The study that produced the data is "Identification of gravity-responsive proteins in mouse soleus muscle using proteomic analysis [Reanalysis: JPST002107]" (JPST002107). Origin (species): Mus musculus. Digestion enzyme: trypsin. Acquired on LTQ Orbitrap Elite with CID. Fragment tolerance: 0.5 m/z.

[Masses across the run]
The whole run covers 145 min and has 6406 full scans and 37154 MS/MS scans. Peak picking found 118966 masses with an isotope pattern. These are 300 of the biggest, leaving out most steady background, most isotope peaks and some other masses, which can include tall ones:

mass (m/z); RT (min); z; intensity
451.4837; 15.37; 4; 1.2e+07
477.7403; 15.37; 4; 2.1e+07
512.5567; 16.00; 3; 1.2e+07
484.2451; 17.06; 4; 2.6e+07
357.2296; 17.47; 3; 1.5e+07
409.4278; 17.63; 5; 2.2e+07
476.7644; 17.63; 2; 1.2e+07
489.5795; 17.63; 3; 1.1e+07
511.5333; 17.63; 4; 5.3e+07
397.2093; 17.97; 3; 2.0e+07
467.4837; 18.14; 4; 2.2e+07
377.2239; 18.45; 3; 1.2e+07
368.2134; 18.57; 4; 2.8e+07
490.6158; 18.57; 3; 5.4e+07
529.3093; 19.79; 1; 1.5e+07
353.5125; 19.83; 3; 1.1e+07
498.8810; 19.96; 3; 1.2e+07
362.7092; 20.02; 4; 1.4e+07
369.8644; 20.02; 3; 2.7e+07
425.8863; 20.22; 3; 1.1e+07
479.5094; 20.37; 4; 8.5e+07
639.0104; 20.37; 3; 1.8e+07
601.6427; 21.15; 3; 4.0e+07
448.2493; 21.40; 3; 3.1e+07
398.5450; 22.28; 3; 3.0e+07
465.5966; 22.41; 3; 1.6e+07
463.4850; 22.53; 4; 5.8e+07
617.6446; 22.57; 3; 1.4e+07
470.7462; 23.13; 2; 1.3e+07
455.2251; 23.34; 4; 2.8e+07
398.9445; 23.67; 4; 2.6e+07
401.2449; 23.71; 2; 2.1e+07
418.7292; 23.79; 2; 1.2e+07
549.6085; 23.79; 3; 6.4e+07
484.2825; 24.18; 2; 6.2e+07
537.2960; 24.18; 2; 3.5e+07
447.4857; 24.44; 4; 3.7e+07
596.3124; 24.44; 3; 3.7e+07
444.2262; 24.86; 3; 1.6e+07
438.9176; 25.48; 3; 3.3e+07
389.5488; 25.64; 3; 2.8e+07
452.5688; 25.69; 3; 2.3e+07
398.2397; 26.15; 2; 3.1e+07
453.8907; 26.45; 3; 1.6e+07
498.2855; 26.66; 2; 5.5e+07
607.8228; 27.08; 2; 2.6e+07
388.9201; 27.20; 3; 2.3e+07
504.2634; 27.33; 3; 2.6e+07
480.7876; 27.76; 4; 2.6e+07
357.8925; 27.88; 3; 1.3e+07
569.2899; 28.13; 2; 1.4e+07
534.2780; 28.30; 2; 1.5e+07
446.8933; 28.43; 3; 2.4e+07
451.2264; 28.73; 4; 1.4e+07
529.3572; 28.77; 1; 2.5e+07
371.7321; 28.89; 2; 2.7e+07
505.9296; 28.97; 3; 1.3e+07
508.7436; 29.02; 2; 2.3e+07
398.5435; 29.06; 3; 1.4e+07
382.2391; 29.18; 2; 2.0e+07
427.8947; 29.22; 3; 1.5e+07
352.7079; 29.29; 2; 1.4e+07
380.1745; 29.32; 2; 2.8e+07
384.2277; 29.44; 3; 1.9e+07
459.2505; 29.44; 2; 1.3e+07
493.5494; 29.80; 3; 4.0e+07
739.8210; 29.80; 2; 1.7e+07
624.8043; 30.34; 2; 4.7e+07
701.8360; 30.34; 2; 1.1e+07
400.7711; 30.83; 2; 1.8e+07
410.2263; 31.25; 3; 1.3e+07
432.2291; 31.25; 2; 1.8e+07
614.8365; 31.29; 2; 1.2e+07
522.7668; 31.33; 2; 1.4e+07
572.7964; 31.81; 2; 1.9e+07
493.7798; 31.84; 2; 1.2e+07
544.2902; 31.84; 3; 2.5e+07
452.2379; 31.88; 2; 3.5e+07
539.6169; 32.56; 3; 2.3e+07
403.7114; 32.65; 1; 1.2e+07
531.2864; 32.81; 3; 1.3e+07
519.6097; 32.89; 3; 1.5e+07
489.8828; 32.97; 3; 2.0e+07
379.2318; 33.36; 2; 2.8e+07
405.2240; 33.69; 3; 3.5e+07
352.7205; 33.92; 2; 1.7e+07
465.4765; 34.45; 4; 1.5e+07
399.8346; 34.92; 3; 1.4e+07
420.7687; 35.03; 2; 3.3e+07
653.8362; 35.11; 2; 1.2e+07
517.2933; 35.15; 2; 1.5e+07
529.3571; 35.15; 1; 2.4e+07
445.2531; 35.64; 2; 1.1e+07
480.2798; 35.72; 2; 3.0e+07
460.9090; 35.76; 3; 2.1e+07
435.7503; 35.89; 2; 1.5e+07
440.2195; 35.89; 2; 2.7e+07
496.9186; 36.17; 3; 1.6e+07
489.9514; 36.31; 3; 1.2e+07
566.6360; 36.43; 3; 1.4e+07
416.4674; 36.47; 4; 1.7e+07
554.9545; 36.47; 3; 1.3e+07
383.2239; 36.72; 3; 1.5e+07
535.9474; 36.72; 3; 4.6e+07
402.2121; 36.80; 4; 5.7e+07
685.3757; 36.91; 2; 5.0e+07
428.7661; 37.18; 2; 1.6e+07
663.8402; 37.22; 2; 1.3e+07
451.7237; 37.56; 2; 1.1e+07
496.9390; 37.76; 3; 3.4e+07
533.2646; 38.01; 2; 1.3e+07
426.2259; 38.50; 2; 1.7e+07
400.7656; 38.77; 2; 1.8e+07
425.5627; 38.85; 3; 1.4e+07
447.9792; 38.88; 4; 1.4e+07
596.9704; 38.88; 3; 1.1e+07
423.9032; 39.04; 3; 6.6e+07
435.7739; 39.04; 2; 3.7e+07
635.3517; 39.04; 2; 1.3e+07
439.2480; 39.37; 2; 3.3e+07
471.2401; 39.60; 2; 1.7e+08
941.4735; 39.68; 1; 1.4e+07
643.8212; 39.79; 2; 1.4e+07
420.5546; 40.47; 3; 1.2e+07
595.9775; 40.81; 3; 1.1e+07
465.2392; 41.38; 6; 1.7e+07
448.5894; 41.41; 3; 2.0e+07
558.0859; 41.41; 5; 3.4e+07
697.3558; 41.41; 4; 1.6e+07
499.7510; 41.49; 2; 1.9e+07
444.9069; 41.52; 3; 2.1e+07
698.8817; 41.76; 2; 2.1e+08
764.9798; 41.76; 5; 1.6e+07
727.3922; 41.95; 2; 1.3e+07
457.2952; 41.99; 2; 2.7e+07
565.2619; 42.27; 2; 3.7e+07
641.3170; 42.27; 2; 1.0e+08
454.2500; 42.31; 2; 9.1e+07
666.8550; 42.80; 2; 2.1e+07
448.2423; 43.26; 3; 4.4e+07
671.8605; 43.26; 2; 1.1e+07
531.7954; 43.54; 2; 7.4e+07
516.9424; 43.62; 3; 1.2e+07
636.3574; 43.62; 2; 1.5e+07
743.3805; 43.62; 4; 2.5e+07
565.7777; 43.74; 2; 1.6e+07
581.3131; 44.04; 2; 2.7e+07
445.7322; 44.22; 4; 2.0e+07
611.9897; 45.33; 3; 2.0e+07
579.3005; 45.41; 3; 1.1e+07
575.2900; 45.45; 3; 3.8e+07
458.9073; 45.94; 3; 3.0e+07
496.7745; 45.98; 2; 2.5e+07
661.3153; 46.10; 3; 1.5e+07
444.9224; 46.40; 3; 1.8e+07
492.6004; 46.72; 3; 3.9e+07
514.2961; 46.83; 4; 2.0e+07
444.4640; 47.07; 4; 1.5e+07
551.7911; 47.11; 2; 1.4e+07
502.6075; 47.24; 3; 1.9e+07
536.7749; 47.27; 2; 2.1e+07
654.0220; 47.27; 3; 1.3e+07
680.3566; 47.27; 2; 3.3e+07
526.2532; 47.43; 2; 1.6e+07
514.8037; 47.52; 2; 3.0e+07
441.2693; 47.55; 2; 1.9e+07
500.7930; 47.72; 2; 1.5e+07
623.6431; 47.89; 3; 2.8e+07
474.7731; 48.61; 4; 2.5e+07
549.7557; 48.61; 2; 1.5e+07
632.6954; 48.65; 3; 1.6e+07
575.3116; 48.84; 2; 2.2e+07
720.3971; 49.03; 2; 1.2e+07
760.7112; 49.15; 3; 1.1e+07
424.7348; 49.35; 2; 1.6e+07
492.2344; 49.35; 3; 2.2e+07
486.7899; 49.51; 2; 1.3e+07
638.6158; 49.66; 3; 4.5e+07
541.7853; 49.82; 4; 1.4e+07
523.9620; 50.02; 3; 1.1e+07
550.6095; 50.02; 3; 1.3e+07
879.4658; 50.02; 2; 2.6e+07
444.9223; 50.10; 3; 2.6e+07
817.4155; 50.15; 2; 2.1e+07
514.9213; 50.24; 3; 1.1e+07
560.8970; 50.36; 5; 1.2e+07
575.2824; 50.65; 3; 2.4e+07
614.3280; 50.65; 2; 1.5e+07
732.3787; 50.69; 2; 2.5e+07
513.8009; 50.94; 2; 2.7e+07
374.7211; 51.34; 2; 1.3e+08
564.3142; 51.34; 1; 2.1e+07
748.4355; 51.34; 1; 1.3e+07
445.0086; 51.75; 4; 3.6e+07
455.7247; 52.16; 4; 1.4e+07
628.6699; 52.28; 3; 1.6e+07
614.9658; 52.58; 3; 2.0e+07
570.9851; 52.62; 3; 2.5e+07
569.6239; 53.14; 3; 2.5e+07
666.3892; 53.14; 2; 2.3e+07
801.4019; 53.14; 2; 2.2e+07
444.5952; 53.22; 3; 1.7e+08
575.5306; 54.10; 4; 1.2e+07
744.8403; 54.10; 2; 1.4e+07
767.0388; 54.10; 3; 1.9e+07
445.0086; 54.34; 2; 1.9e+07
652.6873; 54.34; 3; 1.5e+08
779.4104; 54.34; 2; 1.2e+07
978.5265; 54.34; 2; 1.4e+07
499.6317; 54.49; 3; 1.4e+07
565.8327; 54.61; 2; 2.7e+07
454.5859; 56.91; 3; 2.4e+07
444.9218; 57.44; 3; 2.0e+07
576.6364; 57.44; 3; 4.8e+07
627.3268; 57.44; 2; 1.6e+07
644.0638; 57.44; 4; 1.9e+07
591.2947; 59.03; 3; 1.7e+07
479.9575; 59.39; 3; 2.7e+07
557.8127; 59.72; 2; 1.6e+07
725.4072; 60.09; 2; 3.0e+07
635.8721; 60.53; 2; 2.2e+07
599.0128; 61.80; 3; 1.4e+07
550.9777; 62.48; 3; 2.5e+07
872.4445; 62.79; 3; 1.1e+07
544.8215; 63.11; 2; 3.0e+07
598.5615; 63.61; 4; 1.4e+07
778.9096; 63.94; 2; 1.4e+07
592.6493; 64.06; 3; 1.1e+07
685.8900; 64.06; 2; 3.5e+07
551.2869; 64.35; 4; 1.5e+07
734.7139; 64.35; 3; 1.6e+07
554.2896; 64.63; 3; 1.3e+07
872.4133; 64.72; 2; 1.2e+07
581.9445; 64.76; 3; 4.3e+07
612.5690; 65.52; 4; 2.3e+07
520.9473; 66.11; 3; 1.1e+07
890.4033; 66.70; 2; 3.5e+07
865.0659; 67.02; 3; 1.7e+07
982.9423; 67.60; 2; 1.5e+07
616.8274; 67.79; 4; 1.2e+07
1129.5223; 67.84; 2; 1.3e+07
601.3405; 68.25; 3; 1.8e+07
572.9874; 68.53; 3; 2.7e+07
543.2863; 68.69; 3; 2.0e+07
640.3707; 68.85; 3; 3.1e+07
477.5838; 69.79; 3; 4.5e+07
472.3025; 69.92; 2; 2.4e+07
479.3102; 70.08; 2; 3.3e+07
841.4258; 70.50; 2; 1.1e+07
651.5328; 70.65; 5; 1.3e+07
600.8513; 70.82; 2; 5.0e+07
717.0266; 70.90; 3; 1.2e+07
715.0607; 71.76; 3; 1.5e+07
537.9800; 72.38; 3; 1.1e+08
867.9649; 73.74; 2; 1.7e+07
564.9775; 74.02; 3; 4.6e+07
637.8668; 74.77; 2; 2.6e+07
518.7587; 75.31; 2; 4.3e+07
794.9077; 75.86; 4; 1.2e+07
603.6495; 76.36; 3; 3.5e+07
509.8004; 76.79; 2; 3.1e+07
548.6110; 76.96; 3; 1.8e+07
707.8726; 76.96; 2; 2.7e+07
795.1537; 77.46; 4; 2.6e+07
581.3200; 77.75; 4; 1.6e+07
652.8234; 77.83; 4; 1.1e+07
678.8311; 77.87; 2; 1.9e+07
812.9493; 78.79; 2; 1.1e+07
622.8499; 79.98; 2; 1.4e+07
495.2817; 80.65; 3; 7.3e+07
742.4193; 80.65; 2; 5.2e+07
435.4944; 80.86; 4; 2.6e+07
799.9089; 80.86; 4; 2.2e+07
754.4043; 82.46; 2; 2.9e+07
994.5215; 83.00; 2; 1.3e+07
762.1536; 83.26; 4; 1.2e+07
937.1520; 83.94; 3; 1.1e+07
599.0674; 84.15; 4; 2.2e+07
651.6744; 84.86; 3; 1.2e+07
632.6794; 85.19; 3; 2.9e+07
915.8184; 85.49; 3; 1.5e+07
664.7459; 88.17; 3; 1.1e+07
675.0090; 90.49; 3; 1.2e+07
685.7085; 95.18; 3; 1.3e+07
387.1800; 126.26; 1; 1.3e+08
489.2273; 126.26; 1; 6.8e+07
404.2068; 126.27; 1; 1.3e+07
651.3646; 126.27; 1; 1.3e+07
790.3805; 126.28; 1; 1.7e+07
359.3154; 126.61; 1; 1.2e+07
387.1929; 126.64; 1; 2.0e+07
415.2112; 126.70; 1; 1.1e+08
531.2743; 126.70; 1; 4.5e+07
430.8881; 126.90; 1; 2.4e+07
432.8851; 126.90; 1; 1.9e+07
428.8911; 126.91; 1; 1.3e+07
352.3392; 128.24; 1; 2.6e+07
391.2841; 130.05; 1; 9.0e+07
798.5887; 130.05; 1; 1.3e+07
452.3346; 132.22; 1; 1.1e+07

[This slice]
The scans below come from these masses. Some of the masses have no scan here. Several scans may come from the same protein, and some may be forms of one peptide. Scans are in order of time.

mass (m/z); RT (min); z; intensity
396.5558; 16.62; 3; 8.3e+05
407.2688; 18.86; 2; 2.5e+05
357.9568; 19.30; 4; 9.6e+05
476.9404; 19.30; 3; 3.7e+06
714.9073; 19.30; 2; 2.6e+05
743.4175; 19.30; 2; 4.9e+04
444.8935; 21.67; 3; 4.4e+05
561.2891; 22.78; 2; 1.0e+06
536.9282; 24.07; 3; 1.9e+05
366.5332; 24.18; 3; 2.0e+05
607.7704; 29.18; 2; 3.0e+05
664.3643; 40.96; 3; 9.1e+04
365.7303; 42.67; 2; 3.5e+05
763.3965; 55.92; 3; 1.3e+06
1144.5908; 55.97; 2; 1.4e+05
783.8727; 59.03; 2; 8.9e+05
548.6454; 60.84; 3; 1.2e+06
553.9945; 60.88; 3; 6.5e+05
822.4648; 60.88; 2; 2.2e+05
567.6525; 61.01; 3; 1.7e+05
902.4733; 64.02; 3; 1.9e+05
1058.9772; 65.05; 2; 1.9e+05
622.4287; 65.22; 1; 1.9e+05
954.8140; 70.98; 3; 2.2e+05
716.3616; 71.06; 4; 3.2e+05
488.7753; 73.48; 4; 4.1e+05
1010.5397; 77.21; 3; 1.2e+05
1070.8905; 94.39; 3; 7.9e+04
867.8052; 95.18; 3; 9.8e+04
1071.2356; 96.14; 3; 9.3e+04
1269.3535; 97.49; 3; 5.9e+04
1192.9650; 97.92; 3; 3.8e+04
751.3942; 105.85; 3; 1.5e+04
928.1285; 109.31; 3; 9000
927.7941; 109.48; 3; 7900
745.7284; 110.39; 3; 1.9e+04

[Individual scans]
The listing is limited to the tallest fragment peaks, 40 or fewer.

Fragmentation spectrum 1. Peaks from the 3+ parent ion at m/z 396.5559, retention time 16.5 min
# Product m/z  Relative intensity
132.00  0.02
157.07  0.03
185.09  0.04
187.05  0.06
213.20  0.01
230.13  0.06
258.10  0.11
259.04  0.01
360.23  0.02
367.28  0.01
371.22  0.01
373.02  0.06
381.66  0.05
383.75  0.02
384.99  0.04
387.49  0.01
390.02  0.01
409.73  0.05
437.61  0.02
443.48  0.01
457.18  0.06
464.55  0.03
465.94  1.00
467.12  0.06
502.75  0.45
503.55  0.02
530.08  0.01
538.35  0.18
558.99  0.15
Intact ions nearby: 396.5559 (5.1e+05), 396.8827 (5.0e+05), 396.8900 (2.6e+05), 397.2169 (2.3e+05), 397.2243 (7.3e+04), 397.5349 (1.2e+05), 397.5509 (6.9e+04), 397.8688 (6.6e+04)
Peaks accounted for: 373.02 is y3, 187.05 is y3^2+, 558.99 is y4, 465.94 is y7^2+, 258.10 is b2, 464.55 is b7^2+, 230.13 is a2
ID: EKEELE[Carbamidomethyl]LLK
P(correct): 0.45
Also possible: EKEE[Carbamidomethyl]LELLK, probability 0.15; EKE[Carbamidomethyl]ELELLK, probability 0.05; none of these, probability 0.35
The peaks do not settle the modification site.
Protein: Mitochondrial proton/calcium exchanger protein (Letm1, Q9Z2I0), if the peptide is right

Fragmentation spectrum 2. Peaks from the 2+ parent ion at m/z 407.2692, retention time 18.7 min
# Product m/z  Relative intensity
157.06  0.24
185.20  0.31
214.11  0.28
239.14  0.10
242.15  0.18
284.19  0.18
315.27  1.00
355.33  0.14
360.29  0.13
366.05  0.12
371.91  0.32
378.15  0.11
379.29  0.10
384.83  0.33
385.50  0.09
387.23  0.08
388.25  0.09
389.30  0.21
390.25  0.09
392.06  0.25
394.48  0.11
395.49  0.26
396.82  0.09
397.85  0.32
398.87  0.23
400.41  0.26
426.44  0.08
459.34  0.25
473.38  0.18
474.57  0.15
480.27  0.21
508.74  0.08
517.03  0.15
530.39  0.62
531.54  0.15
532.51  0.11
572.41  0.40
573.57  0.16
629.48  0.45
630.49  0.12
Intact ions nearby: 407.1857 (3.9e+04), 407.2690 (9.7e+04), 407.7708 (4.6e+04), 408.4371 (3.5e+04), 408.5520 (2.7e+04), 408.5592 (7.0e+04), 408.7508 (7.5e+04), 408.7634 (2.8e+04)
Peaks accounted for: 360.29 is y2, 459.34 is y3, 530.39 is y4, 629.48 is y5, 315.27 is y5^2+, 371.91 is y6^2+, 185.20 is b2, 284.19 is b3, 355.33 is b4, 157.06 is y1-18 or a2, 397.85 is precursor-18^2+, 531.54 is y4 isotope, 630.49 is y5 isotope
ID: ALVAVK[Carbamidomethyl]R
P(correct): 0.75
Also possible: none of these, probability 0.25
Protein: Electron transfer flavoprotein subunit beta (Etfb, Q9DCW4), if the peptide is right

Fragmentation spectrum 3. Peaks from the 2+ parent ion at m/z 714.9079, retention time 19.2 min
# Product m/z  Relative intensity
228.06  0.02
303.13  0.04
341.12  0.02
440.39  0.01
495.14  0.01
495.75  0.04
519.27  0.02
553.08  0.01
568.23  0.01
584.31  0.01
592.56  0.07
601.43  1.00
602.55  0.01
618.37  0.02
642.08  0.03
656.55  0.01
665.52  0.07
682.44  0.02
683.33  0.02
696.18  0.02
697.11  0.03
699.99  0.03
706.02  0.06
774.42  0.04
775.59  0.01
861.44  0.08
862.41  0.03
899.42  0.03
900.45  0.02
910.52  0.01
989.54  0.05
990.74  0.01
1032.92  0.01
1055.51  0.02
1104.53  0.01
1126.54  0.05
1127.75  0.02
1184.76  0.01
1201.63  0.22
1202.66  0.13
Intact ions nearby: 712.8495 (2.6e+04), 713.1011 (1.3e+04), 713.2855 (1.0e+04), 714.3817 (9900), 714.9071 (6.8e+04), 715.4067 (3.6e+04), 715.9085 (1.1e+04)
Peaks accounted for: 303.13 is y3, 519.27 is y5, 618.37 is y6, 774.42 is y8, 861.44 is y9, 989.54 is y10, 495.75 is y10^2+, 1201.63 is y12, 601.43 is y12^2+, 665.52 is y13^2+, 910.52 is b9, 1126.54 is b11, 706.02 is precursor-18^2+, 775.59 is y8 isotope, 862.41 is y9 isotope, 1202.66 is y12 isotope
ID: VKPDKSGVVTDGVK
P(correct): 0.99
Protein: Electron transfer flavoprotein subunit beta (Etfb, Q9DCW4)

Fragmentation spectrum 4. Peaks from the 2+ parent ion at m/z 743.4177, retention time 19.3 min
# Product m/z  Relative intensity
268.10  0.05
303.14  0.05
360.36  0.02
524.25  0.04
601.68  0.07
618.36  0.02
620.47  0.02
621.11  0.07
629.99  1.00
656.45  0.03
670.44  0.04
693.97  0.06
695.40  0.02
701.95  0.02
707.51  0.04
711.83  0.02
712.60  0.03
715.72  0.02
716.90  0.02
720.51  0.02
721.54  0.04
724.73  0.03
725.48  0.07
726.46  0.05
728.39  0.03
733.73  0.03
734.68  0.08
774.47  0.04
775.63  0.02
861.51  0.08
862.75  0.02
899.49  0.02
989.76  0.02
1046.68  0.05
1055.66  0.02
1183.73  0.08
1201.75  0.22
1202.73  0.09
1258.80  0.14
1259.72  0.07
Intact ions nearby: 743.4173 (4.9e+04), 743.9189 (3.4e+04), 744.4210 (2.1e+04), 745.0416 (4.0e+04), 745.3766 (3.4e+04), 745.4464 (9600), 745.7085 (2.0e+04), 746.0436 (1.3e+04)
Peaks accounted for: no assignments
ID: unassigned

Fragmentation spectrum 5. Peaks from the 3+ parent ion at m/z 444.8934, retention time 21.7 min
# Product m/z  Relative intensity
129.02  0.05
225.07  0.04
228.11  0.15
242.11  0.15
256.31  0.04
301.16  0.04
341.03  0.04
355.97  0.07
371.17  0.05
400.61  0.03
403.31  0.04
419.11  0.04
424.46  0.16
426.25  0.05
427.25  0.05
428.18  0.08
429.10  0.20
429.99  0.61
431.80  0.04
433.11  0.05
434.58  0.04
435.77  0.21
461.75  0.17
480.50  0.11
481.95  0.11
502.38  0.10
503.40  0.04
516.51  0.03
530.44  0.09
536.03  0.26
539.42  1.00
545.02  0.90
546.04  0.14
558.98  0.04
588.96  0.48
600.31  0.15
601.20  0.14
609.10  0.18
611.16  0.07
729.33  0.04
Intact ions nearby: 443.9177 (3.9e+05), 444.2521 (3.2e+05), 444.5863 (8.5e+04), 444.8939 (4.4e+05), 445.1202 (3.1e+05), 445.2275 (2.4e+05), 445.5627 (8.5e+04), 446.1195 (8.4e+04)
Peaks accounted for: 611.16 is y5, 355.97 is y6^2+, 424.46 is y7^2+, 481.95 is y8^2+, 539.42 is y9^2+, 588.96 is y10^2+, 256.31 is b2, 371.17 is b3, 426.25 is b7^2+, 530.44 is y9-18^2+, 129.02 is a1, 228.11 is a2 or y2-18
ID: [Carbamidomethyl]-VVDDHVEVHAR
P(correct): 0.85
Also possible: none of these, probability 0.15
Protein: Heat shock protein beta-6 (Hspb6, Q5EBG6)

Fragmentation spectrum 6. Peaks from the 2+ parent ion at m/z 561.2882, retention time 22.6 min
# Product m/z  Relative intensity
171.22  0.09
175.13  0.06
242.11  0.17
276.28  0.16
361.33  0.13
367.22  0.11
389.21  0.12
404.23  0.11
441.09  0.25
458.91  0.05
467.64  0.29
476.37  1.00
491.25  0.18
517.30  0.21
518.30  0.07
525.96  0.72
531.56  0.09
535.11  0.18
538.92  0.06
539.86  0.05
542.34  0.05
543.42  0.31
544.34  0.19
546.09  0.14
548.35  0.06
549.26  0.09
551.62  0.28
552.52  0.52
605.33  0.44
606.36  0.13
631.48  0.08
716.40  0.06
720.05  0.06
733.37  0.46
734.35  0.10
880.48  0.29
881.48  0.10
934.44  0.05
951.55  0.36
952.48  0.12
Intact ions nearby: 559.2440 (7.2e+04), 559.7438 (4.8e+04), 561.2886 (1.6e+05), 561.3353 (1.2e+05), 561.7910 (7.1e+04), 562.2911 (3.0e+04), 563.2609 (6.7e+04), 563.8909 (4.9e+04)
Peaks accounted for: 175.13 is y1, 276.28 is y2, 404.23 is y3, 491.25 is y4, 605.33 is y5, 733.37 is y6, 367.22 is y6^2+, 880.48 is y7, 951.55 is y8, 476.37 is y8^2+, 525.96 is y9^2+, 171.22 is b2, 242.11 is b3, 389.21 is b4, 517.30 is b5, 631.48 is b6, 716.40 is y6-17, 934.44 is y8-17, 361.33 is a4, 552.52 is precursor-18^2+, 518.30 is b5 isotope, 606.36 is y5 isotope, 734.35 is y6 isotope, 881.48 is y7 isotope, 952.48 is y8 isotope
ID: AVAFQNSQTR
P(correct): 0.99
Protein: Cytochrome b-c1 complex subunit 2, mitochondrial (Uqcrc2, Q9DB77)

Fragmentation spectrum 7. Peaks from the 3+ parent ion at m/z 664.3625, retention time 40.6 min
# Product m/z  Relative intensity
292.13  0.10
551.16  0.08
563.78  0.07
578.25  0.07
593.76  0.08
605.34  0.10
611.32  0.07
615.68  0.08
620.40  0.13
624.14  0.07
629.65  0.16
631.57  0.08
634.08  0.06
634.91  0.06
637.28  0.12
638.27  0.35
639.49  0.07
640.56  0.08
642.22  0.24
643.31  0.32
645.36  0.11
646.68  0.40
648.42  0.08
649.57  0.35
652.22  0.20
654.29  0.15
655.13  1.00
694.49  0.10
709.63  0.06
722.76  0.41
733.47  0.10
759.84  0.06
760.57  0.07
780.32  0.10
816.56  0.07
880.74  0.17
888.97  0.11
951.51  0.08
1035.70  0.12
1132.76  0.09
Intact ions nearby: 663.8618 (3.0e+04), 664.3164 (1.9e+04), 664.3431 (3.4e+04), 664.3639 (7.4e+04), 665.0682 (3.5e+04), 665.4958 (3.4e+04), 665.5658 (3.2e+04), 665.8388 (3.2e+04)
Peaks accounted for: 605.34 is y5, 733.47 is y6, 880.74 is y7, 951.51 is y8, 654.29 is y11^2+, 888.97 is y15^2+, 629.65 is y16-18^3+ or b11^2+
ID: SQLKIDK[Carbamidomethyl]AVAFQNSQTR
P(correct): 0.20
Also possible: [Carbamidomethyl]-SQLKIDKAVAFQNSQTR, probability 0.10; SQLK[Carbamidomethyl]IDKAVAFQNSQTR, probability 0.05; none of these, probability 0.65
The peaks do not settle the modification site.
Protein: Cytochrome b-c1 complex subunit 2, mitochondrial (Uqcrc2, Q9DB77), if the peptide is right

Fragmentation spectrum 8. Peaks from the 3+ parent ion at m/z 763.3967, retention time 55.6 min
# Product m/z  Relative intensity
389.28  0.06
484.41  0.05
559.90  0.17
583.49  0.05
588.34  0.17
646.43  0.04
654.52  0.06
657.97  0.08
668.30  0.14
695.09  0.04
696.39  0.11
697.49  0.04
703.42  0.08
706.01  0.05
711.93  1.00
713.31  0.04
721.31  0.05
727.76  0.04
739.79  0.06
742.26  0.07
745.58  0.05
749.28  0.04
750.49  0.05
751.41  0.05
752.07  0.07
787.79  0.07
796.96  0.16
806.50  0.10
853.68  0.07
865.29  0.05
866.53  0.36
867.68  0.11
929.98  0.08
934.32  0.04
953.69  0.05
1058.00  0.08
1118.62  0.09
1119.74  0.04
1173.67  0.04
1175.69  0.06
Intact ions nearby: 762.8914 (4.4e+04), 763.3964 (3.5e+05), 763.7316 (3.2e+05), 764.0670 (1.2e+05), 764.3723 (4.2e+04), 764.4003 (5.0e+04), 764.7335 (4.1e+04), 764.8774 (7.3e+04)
Peaks accounted for: 389.28 is y3, 646.43 is y5, 806.50 is y6, 1118.62 is y9, 559.90 is y9^2+, 1175.69 is y10, 588.34 is y10^2+, 668.30 is y11^2+, 711.93 is y12^2+, 796.96 is y14^2+, 853.68 is y15^2+, 583.49 is b5, 696.39 is b6, 866.53 is b8, 953.69 is b9, 1058.00 is b19^2+, 750.49 is b7-17, 697.49 is b6 isotope, 867.68 is b8 isotope, 1119.74 is y9 isotope
ID: LVKEIIAVSC[Carbamidomethyl]GPSQC[Carbamidomethyl]QETIR
P(correct): 0.99
Protein: Electron transfer flavoprotein subunit beta (Etfb, Q9DCW4)

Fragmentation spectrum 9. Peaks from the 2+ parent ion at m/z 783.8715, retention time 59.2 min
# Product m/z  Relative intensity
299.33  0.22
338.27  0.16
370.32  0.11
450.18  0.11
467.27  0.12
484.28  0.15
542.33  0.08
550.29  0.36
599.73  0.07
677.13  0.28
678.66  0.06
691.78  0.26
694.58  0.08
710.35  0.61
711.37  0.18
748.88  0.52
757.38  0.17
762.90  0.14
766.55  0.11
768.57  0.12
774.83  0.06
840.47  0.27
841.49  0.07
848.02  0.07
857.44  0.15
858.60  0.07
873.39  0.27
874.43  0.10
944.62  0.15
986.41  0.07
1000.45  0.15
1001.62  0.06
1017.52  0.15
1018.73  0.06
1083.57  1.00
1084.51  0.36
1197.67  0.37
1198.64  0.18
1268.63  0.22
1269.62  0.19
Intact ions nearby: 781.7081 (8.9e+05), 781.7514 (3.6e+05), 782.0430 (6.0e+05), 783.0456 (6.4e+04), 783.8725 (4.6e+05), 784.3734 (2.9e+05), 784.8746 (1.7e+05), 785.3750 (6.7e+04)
Peaks accounted for: 338.27 is y2, 550.29 is y4, 710.35 is y5, 873.39 is y6, 986.41 is y7, 1083.57 is y8, 542.33 is y8^2+, 1197.67 is y9, 599.73 is y9^2+, 1268.63 is y10, 299.33 is b3, 370.32 is b4, 484.28 is b5, 694.58 is b7, 857.44 is b8, 1017.52 is b9, 467.27 is b5-17, 840.47 is b8-17, 1000.45 is b9-17, 774.83 is precursor-18^2+, 711.37 is y5 isotope, 841.49 is b8-17 isotope, 858.60 is b8 isotope, 874.43 is y6 isotope, 1001.62 is b9-17 isotope, 1084.51 is y8 isotope, 1198.64 is y9 isotope, 1269.62 is y10 isotope
ID: NALANPLYC[Carbamidomethyl]PDYR
P(correct): 0.99
Protein: Cytochrome b-c1 complex subunit 2, mitochondrial (Uqcrc2, Q9DB77)

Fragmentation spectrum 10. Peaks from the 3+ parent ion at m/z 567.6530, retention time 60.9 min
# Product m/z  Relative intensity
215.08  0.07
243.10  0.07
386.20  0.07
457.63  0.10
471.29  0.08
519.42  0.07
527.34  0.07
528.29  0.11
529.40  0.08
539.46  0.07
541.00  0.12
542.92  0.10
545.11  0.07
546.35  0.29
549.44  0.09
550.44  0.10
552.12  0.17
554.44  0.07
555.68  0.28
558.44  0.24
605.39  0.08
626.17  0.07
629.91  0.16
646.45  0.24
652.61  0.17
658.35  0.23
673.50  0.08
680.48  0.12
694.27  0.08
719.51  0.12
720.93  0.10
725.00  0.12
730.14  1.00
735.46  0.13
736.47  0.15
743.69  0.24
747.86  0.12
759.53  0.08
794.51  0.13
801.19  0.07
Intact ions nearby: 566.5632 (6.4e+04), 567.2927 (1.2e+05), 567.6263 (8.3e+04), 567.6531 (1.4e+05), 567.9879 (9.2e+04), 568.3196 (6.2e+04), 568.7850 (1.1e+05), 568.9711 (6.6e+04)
Peaks accounted for: 719.51 is y7, 730.14 is y14^2+, 794.51 is y15^2+, 243.10 is b2, 546.35 is y5-17, 736.47 is b7-18, 215.08 is a2, 680.48 is y13^2+ or b6-17
ID: IEVVK[Carbamidomethyl]AGDLGVDLTSK
P(correct): 0.25
Also possible: IEVVKAGD[Carbamidomethyl]LGVDLTSK, probability 0.05; none of these, probability 0.70
The peaks do not settle the modification site.
Protein: Electron transfer flavoprotein subunit beta (Etfb, Q9DCW4), if the peptide is right

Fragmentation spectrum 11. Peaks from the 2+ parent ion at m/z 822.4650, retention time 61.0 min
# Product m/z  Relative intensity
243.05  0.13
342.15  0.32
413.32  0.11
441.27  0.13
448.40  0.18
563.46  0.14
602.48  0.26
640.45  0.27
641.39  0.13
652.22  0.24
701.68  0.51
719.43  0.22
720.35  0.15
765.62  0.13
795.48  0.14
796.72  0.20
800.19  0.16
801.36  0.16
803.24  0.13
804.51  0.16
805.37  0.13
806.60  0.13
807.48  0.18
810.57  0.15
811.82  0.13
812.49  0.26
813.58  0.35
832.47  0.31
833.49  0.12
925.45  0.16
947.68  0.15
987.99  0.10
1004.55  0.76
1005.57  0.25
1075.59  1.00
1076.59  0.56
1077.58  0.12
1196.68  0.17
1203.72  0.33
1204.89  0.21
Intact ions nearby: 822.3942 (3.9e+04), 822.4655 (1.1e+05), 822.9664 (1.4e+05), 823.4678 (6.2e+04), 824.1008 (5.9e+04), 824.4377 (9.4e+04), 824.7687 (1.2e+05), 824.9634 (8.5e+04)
Peaks accounted for: 448.40 is y4, 563.46 is y5, 719.43 is y7, 832.47 is y8, 947.68 is y9, 1004.55 is y10, 1075.59 is y11, 1203.72 is y12, 602.48 is y12^2+, 701.68 is y14^2+, 243.05 is b2, 342.15 is b3, 441.27 is b4, 640.45 is b6, 812.49 is b8, 925.45 is b9, 1196.68 is b12, 795.48 is b8-17, 413.32 is a4, 813.58 is precursor-18^2+, 641.39 is b6 isotope, 833.49 is y8 isotope, 1005.57 is y10 isotope, 1076.59 is y11 isotope, 1204.89 is y12 isotope
ID: IEVVKAGDLGVDLTSK
P(correct): 0.99
Protein: Electron transfer flavoprotein subunit beta (Etfb, Q9DCW4)

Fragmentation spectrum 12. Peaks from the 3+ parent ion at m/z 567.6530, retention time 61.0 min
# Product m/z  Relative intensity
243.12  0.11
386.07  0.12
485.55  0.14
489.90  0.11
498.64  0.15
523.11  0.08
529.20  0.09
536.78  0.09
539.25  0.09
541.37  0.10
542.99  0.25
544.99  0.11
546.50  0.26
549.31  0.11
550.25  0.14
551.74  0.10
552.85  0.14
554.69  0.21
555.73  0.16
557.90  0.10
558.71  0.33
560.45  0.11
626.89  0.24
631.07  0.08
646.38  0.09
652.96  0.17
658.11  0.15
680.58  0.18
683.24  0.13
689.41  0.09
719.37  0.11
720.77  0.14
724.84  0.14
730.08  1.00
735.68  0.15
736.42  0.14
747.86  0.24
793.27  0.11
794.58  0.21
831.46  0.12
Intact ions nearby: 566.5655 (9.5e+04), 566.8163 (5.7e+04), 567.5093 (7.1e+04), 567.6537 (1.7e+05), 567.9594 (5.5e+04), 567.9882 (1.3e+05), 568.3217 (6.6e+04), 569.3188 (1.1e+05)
Peaks accounted for: 719.37 is y7, 631.07 is y12^2+, 680.58 is y13^2+, 730.08 is y14^2+, 794.58 is y15^2+, 243.12 is b2, 736.42 is b7-18
ID: IEVVK[Carbamidomethyl]AGDLGVDLTSK
P(correct): 0.15
Also possible: IEVVKAGDLGVD[Carbamidomethyl]LTSK, probability 0.15; IEVVKAGD[Carbamidomethyl]LGVDLTSK, probability 0.05; none of these, probability 0.65
The peaks do not settle the modification site.
Protein: Electron transfer flavoprotein subunit beta (Etfb, Q9DCW4), if the peptide is right

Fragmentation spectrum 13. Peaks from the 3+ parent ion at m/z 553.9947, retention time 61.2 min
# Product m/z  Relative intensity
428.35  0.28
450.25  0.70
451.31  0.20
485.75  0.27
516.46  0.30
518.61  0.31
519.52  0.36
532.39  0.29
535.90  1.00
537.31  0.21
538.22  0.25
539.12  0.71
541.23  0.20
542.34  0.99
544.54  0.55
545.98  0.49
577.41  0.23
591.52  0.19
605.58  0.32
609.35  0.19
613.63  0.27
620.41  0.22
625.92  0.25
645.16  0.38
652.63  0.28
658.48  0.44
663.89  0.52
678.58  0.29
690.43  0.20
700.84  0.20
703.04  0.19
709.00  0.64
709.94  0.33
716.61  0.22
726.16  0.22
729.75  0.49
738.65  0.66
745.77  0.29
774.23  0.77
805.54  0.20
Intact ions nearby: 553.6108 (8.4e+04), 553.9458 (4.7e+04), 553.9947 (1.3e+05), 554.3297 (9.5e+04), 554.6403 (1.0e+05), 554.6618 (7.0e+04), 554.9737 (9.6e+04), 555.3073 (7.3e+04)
Peaks accounted for: 577.41 is y5, 690.43 is y6, 805.54 is y7, 745.77 is y13^2+, 428.35 is b7^2+, 485.75 is b8^2+, 542.34 is b9^2+
ID: [Carbamidomethyl]-LAEKEKVDLLFLGK
P(correct): 0.25
Also possible: LAE[Carbamidomethyl]KEKVDLLFLGK, probability 0.20; LAEK[Carbamidomethyl]EKVDLLFLGK, probability 0.15; LAEKEK[Carbamidomethyl]VDLLFLGK, probability 0.10; none of these, probability 0.30
The peaks do not settle the modification site.
Protein: Electron transfer flavoprotein subunit beta (Etfb, Q9DCW4), if the peptide is right

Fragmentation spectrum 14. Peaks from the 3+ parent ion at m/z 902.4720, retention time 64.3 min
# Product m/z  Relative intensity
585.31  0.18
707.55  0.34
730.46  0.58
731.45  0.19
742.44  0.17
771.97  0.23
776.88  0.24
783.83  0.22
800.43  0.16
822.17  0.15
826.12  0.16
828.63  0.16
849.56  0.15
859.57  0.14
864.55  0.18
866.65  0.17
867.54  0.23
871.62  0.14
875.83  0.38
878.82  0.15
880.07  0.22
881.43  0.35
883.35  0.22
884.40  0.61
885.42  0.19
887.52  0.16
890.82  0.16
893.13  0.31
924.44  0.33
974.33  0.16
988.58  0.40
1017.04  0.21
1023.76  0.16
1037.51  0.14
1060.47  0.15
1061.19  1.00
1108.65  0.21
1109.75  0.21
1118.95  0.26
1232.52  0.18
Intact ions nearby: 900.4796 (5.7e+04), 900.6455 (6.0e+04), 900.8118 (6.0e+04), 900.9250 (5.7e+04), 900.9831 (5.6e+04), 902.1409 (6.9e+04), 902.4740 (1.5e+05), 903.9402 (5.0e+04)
Peaks accounted for: no assignments
ID: unknown

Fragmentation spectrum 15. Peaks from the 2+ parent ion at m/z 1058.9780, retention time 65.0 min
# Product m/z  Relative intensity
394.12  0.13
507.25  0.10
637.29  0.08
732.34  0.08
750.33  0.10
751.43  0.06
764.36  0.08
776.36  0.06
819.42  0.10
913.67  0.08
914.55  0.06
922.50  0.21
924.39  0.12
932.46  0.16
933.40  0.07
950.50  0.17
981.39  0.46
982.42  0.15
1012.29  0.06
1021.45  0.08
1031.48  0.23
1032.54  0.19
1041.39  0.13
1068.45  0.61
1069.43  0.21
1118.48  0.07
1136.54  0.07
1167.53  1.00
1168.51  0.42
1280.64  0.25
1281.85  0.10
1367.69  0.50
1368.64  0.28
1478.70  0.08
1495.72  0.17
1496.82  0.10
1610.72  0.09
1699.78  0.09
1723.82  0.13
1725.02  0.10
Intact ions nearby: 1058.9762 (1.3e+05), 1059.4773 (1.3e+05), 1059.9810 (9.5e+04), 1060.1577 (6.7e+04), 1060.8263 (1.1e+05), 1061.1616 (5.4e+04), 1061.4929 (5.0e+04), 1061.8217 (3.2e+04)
Peaks accounted for: 394.12 is y3, 507.25 is y4, 764.36 is y6, 924.39 is y7, 981.39 is y8, 1068.45 is y9, 1167.53 is y10, 1280.64 is y11, 1367.69 is y12, 1495.72 is y13, 1699.78 is y15, 750.33 is b7, 950.50 is b9, 1136.54 is b11, 1610.72 is b15, 1723.82 is b16, 1478.70 is y13-17, 913.67 is y17-18^2+, 732.34 is b7-18, 819.42 is b8-18, 932.46 is b9-18, 1031.48 is b10-18, 1118.48 is b11-18, 1021.45 is a10, 922.50 is y17^2+ or a9, 751.43 is b7 isotope, 982.42 is y8 isotope, 1069.43 is y9 isotope, 1168.51 is y10 isotope, 1368.64 is y12 isotope, 1496.82 is y13 isotope, 1725.02 is b16 isotope
ID: LC[Carbamidomethyl]GSGFQSIVSGC[Carbamidomethyl]QEIC[Carbamidomethyl]SK
P(correct): 0.99
Protein: 3-ketoacyl-CoA thiolase, mitochondrial (Acaa2, Q8BWT1)

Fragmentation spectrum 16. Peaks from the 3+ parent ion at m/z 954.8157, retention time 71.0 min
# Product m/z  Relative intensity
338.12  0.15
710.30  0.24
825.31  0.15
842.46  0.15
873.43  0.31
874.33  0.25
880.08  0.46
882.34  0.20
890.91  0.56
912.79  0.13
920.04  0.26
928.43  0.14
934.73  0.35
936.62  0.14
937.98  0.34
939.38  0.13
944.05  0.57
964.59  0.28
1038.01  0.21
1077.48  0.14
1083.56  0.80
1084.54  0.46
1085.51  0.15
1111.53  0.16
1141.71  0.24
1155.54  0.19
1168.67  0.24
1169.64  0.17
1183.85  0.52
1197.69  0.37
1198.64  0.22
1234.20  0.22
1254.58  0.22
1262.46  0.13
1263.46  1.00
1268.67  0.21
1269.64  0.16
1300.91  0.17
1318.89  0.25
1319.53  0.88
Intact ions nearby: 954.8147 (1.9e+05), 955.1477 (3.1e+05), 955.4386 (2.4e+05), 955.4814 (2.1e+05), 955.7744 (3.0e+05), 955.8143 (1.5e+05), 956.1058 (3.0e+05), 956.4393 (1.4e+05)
Relative to scan 9, this peptide measures about 1295.70 Da heavier. The peaks in common include scan 9's y2, y5, y6, y8, y9 and y10.
Peaks accounted for: 338.12 is y2, 710.30 is y5, 873.43 is y6, 1083.56 is y8, 1197.69 is y9, 1268.67 is y10, 1318.89 is y22^2+, 934.73 is b8, 1168.67 is b10, 890.91 is b16^2+, 939.38 is b17^2+, 1077.48 is b19^2+, 1263.46 is b22^2+, 842.46 is b22^3+, 1084.54 is y8 isotope, 1169.64 is b10 isotope, 1198.64 is y9 isotope, 1269.64 is y10 isotope
ID: IIENLHDVAYKNALANPLYC[Carbamidomethyl]PDYR
P(correct): 0.90
Protein: Cytochrome b-c1 complex subunit 2, mitochondrial (Uqcrc2, Q9DB77)

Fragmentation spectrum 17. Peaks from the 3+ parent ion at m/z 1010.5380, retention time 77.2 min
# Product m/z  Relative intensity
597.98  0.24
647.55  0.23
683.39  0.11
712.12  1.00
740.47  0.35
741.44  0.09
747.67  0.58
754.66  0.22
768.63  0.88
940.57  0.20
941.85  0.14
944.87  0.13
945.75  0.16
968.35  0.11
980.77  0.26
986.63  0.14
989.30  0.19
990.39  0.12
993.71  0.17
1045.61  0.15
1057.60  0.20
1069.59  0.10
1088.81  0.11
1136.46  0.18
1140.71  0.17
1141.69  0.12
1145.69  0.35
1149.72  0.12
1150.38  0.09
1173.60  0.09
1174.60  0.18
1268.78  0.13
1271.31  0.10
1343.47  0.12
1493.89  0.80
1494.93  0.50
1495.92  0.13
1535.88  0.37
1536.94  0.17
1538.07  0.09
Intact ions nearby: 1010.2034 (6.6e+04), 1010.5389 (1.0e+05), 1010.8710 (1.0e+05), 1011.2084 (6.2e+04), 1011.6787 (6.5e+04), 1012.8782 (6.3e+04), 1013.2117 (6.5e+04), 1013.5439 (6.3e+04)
Peaks accounted for: 683.39 is y6, 740.47 is y7, 940.57 is y9, 1069.59 is y10, 1140.71 is y11, 1268.78 is y12, 1493.89 is y15, 747.67 is y15^2+, 986.63 is y19^2+, 1149.72 is y22^2+, 1271.31 is y25^2+, 1057.60 is b11, 597.98 is b12^2+, 647.55 is b13^2+, 712.12 is b14^2+, 1535.88 is b15, 768.63 is b15^2+, 980.77 is b20^2+, 1088.81 is b22^2+, 1173.60 is b24^2+, 741.44 is y7 isotope, 1141.69 is y11 isotope, 1494.93 is y15 isotope, 1536.94 is b15 isotope
ID: TALAMGADRGIHVEIPGAQAESLGPLQVAR with an M+1 precursor
P(correct): 0.75
Also possible: TALAMGADRGIHVEIPGAQ[Deamidated]AESLGPLQVAR, probability 0.15; none of these, probability 0.10
Protein: Electron transfer flavoprotein subunit beta (Etfb, Q9DCW4)

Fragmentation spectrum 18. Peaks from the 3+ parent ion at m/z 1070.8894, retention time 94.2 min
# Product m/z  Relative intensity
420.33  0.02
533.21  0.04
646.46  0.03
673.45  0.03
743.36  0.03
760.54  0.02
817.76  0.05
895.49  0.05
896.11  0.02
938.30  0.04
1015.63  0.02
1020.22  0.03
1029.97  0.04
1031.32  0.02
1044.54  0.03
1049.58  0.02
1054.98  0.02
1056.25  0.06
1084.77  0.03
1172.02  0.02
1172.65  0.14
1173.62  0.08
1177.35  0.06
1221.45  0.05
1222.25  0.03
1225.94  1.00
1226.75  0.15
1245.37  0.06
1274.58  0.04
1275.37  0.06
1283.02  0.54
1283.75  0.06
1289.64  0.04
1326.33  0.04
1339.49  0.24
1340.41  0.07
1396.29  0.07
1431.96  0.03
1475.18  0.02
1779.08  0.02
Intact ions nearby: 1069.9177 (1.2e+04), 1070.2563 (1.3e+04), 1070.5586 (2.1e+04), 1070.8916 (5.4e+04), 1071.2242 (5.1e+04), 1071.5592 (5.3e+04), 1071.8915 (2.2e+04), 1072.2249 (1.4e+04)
Peaks accounted for: 673.45 is y6, 1225.94 is y23^2+, 1283.02 is y24^2+, 1339.49 is y25^2+, 1396.29 is y26^2+, 1431.96 is y27^2+, 1475.18 is y28^2+, 420.33 is b4, 533.21 is b5, 646.46 is b6, 760.54 is b7, 1020.22 is y19-18^2+, 743.36 is b7-17
ID: NFSAIINPPQ[Deamidated]AC[Carbamidomethyl]ILAIGASEDKLIPADNEK
P(correct): 0.30
Also possible: NFSAIINPPQAC[Carbamidomethyl]ILAIGASEDKLIPADNEK with an M+1 precursor, probability 0.20; NFSAIINPPQAC[Carbamidomethyl]ILAIGASEDKLIPADN[Deamidated]EK, probability 0.10; NFSAIIN[Deamidated]PPQAC[Carbamidomethyl]ILAIGASEDKLIPADNEK, probability 0.10; none of these, probability 0.30
Protein: Dihydrolipoyllysine-residue acetyltransferase component of pyruvate dehydrogenase complex, mitochondrial (Dlat, Q8BMF4), if the peptide is right

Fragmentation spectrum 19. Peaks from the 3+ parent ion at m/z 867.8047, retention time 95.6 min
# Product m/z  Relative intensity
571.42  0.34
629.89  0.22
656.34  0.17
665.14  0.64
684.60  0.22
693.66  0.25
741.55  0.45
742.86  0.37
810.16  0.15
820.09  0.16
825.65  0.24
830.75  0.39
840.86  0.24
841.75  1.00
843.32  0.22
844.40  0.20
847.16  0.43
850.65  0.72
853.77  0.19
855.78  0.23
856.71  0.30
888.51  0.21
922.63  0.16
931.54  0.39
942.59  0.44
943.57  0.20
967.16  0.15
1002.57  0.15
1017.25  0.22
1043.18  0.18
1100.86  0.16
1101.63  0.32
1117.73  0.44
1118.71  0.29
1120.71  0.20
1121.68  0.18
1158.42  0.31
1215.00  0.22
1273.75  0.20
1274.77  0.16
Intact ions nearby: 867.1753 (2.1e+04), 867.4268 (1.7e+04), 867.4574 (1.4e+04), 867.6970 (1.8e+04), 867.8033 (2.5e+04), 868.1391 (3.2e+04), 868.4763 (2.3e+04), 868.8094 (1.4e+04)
Peaks accounted for: 571.42 is y5, 684.60 is y6, 741.55 is y7, 888.51 is y8, 1002.57 is y9, 1117.73 is y10, 1273.75 is y12, 830.75 is y16^2+, 843.32 is b8, 942.59 is b9, 665.14 is b13^2+, 693.66 is b14^2+, 742.86 is b15^2+, 943.57 is b9 isotope, 1118.71 is y10 isotope, 1274.77 is y12 isotope
ID: [Carbamidomethyl]-TGVKDLTAVSNNAGVDNFGLGLLLR
P(correct): 0.15
Also possible: TGVK[Carbamidomethyl]DLTAVSNNAGVDNFGLGLLLR, probability 0.15; TGVKD[Carbamidomethyl]LTAVSNNAGVDNFGLGLLLR, probability 0.05; none of these, probability 0.65
The peaks do not settle the modification site.
Protein: Succinyl-CoA:3-ketoacid coenzyme A transferase 1, mitochondrial (Oxct1, Q9D0K2), if the peptide is right

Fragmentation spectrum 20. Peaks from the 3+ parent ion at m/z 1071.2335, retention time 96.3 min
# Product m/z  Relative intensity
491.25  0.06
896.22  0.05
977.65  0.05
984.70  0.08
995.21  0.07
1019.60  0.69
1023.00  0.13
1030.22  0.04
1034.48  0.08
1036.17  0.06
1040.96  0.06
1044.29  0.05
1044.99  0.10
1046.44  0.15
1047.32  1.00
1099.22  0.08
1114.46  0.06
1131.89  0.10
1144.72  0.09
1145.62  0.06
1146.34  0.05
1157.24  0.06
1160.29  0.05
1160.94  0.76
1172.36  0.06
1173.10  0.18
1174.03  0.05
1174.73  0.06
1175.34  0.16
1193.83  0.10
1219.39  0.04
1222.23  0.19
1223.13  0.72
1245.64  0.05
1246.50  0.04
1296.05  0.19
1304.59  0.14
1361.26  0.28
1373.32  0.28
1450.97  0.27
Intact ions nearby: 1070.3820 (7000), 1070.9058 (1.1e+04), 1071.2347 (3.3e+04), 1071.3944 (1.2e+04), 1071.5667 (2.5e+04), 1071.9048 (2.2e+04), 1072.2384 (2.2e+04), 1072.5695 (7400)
Peaks accounted for: 491.25 is y4, 984.70 is y9, 1144.72 is y10, 1034.48 is b21^2+, 1304.59 is b26^2+, 1361.26 is b27^2+, 1219.39 is y24-18^2+, 1296.05 is b26-18^2+, 1145.62 is y10 isotope
ID: ASLQELDLSSNKLGN[Deamidated]AGIAALC[Carbamidomethyl]PGLLLPSC[Carbamidomethyl]K
P(correct): 0.20
Also possible: ASLQELDLSSN[Deamidated]KLGNAGIAALC[Carbamidomethyl]PGLLLPSC[Carbamidomethyl]K, probability 0.15; ASLQ[Deamidated]ELDLSSNKLGNAGIAALC[Carbamidomethyl]PGLLLPSC[Carbamidomethyl]K, probability 0.10; none of these, probability 0.55
The peaks do not settle the modification site.
Protein: Ribonuclease inhibitor (Rnh1, Q91VI7), if the peptide is right

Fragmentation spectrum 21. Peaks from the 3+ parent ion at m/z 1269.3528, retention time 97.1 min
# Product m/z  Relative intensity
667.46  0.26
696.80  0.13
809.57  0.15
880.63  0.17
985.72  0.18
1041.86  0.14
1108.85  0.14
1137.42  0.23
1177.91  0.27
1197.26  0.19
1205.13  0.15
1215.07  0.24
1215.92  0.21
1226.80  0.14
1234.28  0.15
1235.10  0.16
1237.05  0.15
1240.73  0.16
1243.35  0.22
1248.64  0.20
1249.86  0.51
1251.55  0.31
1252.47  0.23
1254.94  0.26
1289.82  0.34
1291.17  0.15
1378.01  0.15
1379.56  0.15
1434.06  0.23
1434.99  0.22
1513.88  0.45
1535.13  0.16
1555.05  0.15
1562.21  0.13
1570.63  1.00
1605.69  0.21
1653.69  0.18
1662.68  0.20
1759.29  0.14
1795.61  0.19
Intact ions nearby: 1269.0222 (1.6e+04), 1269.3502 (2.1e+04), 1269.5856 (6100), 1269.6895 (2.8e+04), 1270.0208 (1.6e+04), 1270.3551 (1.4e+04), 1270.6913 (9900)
Peaks accounted for: 667.46 is y7, 1434.06 is y15, 1535.13 is y16, 1215.07 is y25^2+, 1289.82 is b14, 1235.10 is b26^2+, 1759.29 is b37^2+, 1249.86 is y26-18^2+, 1177.91 is b25-18^2+, 1434.99 is y15 isotope
ID: LPPGVDPAAVTSALSPEGVLSIQATPASAQAQLPSPPAAK with an M+1 precursor
P(correct): 0.35
Also possible: LPPGVDPAAVTSALSPEGVLSIQATPASAQAQ[Deamidated]LPSPPAAK, probability 0.05; LPPGVDPAAVTSALSPEGVLSIQ[Deamidated]ATPASAQAQLPSPPAAK, probability 0.05; none of these, probability 0.55
Protein: Heat shock protein beta-6 (Hspb6, Q5EBG6), if the peptide is right

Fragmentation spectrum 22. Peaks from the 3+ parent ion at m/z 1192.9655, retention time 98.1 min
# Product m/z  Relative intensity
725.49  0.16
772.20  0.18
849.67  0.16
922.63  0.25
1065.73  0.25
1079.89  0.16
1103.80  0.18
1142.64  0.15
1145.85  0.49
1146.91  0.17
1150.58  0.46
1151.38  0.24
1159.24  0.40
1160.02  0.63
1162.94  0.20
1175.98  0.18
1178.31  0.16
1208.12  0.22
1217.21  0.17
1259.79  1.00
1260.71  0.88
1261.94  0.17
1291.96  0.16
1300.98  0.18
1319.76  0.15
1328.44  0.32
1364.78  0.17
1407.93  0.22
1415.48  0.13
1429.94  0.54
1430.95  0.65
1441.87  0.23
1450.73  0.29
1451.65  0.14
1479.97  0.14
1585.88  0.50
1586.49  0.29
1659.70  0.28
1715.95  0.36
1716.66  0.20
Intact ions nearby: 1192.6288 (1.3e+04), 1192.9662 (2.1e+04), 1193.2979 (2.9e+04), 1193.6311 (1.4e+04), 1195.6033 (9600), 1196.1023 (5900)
Peaks accounted for: 849.67 is y8, 1145.85 is y11, 1430.95 is y14, 1328.44 is y27^2+, 922.63 is b8, 1159.24 is b23^2+, 1300.98 is b26^2+, 1364.78 is b27^2+, 1415.48 is b28^2+, 1450.73 is b29^2+, 1585.88 is b32^2+, 1659.70 is b33^2+, 1291.96 is b26-18^2+, 1441.87 is y29^2+ or b29-18^2+, 1146.91 is y11 isotope
ID: FAAEEFKVPAATSAIITNDGIGIN[Deamidated]PAQTAGNVFLK
P(correct): 0.35
Also possible: FAAEEFKVPAATSAIITN[Deamidated]DGIGINPAQTAGNVFLK, probability 0.30; FAAEEFKVPAATSAIITNDGIGINPAQTAGNVFLK with an M+1 precursor, probability 0.05; none of these, probability 0.30
Protein: Ubiquitin-fold modifier 1 (Ufm1, P61961), if the peptide is right

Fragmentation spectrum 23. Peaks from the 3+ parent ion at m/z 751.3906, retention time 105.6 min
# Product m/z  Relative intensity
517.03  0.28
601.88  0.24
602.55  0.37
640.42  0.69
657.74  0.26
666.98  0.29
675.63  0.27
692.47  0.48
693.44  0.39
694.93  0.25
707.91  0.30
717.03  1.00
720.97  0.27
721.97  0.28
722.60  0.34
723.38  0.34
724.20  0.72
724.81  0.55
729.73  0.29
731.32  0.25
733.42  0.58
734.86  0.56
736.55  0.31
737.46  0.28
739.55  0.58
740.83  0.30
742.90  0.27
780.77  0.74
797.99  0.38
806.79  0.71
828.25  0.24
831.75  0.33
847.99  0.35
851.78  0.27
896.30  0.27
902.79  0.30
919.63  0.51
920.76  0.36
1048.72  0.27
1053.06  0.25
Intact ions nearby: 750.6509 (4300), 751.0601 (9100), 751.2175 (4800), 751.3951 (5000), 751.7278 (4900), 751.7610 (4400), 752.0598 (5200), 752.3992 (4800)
Peaks accounted for: 692.47 is y6, 806.79 is y14^2+, 640.42 is b5, 602.55 is b10^2+, 666.98 is b11^2+, 724.81 is b12^2+, 780.77 is b13^2+
ID: IRQELPFM[Oxidation]ATEN[Deamidated]IIMAMVK
P(correct): 0.20
Also possible: IRQELPFM[Oxidation]ATENIIMAMVK with an M+1 precursor, probability 0.20; none of these, probability 0.60
A deamidated peptide is hard to tell from a heavier isotope of the unmodified one.
Protein: Adenylosuccinate lyase (Adsl, P54822), if the peptide is right

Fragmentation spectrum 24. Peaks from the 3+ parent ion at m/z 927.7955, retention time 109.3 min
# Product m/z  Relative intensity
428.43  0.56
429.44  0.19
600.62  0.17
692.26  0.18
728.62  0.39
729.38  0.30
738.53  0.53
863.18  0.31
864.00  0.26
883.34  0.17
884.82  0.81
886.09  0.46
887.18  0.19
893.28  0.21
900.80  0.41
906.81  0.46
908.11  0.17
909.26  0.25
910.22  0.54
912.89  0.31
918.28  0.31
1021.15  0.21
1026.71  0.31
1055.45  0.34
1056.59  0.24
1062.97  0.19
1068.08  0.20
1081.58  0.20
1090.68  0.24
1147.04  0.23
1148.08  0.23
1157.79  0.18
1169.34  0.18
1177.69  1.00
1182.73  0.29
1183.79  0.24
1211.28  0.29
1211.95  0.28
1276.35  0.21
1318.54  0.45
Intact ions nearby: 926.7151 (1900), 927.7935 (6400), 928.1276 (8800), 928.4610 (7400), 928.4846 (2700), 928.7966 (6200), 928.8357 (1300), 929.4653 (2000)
Peaks accounted for: 428.43 is y4, 728.62 is y7, 884.82 is y9, 1157.79 is y12, 1026.71 is y20^2+, 1090.68 is y21^2+, 1147.04 is y22^2+, 1177.69 is b22^2+, 1318.54 is b25^2+, 1211.95 is y23-18^2+, 1276.35 is y24-18^2+, 738.53 is b13-18^2+, 883.34 is b16-18^2+, 429.44 is y4 isotope
ID: IVEFLQSFDEITAMTGDGVNDAPALK
P(correct): 0.90
Protein: Sarcoplasmic/endoplasmic reticulum calcium ATPase 2 (Atp2a2, O55143)

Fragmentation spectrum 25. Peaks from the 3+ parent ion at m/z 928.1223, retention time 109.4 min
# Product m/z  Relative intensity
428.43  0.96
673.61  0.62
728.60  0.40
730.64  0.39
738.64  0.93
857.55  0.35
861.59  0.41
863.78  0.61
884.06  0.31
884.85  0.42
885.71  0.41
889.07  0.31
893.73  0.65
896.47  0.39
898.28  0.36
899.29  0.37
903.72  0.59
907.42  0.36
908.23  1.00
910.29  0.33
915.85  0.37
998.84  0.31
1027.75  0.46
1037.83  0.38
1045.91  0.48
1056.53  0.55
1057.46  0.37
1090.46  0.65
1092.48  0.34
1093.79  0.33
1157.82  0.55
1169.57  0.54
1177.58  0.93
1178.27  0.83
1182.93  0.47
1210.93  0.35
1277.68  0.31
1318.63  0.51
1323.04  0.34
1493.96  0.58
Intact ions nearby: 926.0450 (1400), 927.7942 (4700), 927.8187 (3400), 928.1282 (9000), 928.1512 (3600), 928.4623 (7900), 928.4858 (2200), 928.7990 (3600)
Peaks accounted for: 428.43 is y4, 728.60 is y7, 884.85 is y9, 1056.53 is y11, 1157.82 is y12, 1178.27 is b22^2+, 1318.63 is b25^2+, 1057.46 is y11 isotope
ID: IVEFLQ[Deamidated]SFDEITAMTGDGVNDAPALK
P(correct): 0.35
Also possible: none of these, probability 0.65
Protein: Sarcoplasmic/endoplasmic reticulum calcium ATPase 2 (Atp2a2, O55143), if the peptide is right

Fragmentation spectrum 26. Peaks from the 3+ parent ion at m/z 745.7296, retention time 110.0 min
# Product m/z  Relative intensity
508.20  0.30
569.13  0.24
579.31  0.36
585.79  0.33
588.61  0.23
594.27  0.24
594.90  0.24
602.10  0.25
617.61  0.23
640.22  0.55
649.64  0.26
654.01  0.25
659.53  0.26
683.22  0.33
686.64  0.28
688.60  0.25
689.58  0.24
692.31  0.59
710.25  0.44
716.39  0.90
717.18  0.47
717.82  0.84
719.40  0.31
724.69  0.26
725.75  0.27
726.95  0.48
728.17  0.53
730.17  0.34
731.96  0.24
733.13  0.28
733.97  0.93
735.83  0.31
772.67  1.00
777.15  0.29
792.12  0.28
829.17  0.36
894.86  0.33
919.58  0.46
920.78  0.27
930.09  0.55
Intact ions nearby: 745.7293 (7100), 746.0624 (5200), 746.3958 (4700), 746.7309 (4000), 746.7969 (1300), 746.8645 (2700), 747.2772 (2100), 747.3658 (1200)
Peaks accounted for: 579.31 is y5, 692.31 is y6, 640.22 is b5, 508.20 is b8^2+, 594.27 is b10^2+, 772.67 is b13^2+, 829.17 is b14^2+, 894.86 is b15^2+, 930.09 is b16^2+, 919.58 is y8 or y16^2+
ID: IRQELPFMATENIIMAMVK
P(correct): 0.90
Protein: Adenylosuccinate lyase (Adsl, P54822)

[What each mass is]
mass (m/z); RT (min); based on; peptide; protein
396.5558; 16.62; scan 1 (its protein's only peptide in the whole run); EKEELE[Carbamidomethyl]LLK (only a guess); Letm1, if the peptide is right (rests on one peptide)
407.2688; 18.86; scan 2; ALVAVK[Carbamidomethyl]R (uncertain); Etfb, if the peptide is right
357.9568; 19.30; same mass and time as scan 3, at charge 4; VKPDKSGVVTDGVK; Etfb
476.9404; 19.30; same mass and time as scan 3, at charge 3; VKPDKSGVVTDGVK; Etfb
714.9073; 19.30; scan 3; VKPDKSGVVTDGVK; Etfb
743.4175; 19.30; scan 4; no label; -
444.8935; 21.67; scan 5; [Carbamidomethyl]-VVDDHVEVHAR; Hspb6
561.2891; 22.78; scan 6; AVAFQNSQTR; Uqcrc2
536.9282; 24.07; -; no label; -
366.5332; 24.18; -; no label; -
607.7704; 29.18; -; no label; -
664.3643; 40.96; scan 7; SQLKIDK[Carbamidomethyl]AVAFQNSQTR (only a guess); Uqcrc2, if the peptide is right
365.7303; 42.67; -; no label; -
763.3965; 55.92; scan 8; LVKEIIAVSC[Carbamidomethyl]GPSQC[Carbamidomethyl]QETIR; Etfb
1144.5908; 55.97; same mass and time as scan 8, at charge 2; LVKEIIAVSC[Carbamidomethyl]GPSQC[Carbamidomethyl]QETIR; Etfb
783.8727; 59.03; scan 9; NALANPLYC[Carbamidomethyl]PDYR; Uqcrc2
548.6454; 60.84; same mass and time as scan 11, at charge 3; IEVVKAGDLGVDLTSK; Etfb
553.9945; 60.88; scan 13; [Carbamidomethyl]-LAEKEKVDLLFLGK (only a guess); Etfb, if the peptide is right
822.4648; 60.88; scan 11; IEVVKAGDLGVDLTSK; Etfb
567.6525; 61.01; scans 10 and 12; IEVVK[Carbamidomethyl]AGDLGVDLTSK (only a guess); Etfb, if the peptide is right
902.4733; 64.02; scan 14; no label; -
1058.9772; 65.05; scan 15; LC[Carbamidomethyl]GSGFQSIVSGC[Carbamidomethyl]QEIC[Carbamidomethyl]SK; Acaa2
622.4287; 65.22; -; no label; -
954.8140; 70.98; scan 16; IIENLHDVAYKNALANPLYC[Carbamidomethyl]PDYR; Uqcrc2
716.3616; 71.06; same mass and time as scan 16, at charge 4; IIENLHDVAYKNALANPLYC[Carbamidomethyl]PDYR; Uqcrc2
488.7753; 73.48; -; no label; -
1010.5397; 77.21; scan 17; TALAMGADRGIHVEIPGAQAESLGPLQVAR with an M+1 precursor (modification uncertain); Etfb
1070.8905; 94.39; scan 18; NFSAIINPPQ[Deamidated]AC[Carbamidomethyl]ILAIGASEDKLIPADNEK (only a guess); Dlat, if the peptide is right
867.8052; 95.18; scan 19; [Carbamidomethyl]-TGVKDLTAVSNNAGVDNFGLGLLLR (only a guess); Oxct1, if the peptide is right
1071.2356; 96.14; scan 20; ASLQELDLSSNKLGN[Deamidated]AGIAALC[Carbamidomethyl]PGLLLPSC[Carbamidomethyl]K (only a guess); Rnh1, if the peptide is right
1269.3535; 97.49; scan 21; LPPGVDPAAVTSALSPEGVLSIQATPASAQAQLPSPPAAK with an M+1 precursor (only a guess); Hspb6, if the peptide is right
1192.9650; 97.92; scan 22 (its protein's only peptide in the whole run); FAAEEFKVPAATSAIITNDGIGIN[Deamidated]PAQTAGNVFLK (only a guess); Ufm1, if the peptide is right (rests on one peptide)
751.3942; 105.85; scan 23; IRQELPFM[Oxidation]ATEN[Deamidated]IIMAMVK (only a guess); Adsl, if the peptide is right
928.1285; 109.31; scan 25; IVEFLQ[Deamidated]SFDEITAMTGDGVNDAPALK (only a guess); Atp2a2, if the peptide is right
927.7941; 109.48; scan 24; IVEFLQSFDEITAMTGDGVNDAPALK; Atp2a2
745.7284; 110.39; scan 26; IRQELPFMATENIIMAMVK; Adsl

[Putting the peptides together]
- Scans 3, 8, 11 and 17: 4 peptides of Electron transfer flavoprotein subunit beta (Etfb, Q9DCW4). These scans cover residues 22-35, 57-106 and 206-221 of its 255 residues. Scans 2, 10, 12 and 13 may belong here too.
- Scans 6, 9 and 16: 3 peptides of Cytochrome b-c1 complex subunit 2, mitochondrial (Uqcrc2, Q9DB77). These scans cover residues 163-196 of its 453 residues. Scan 7 may belong here too.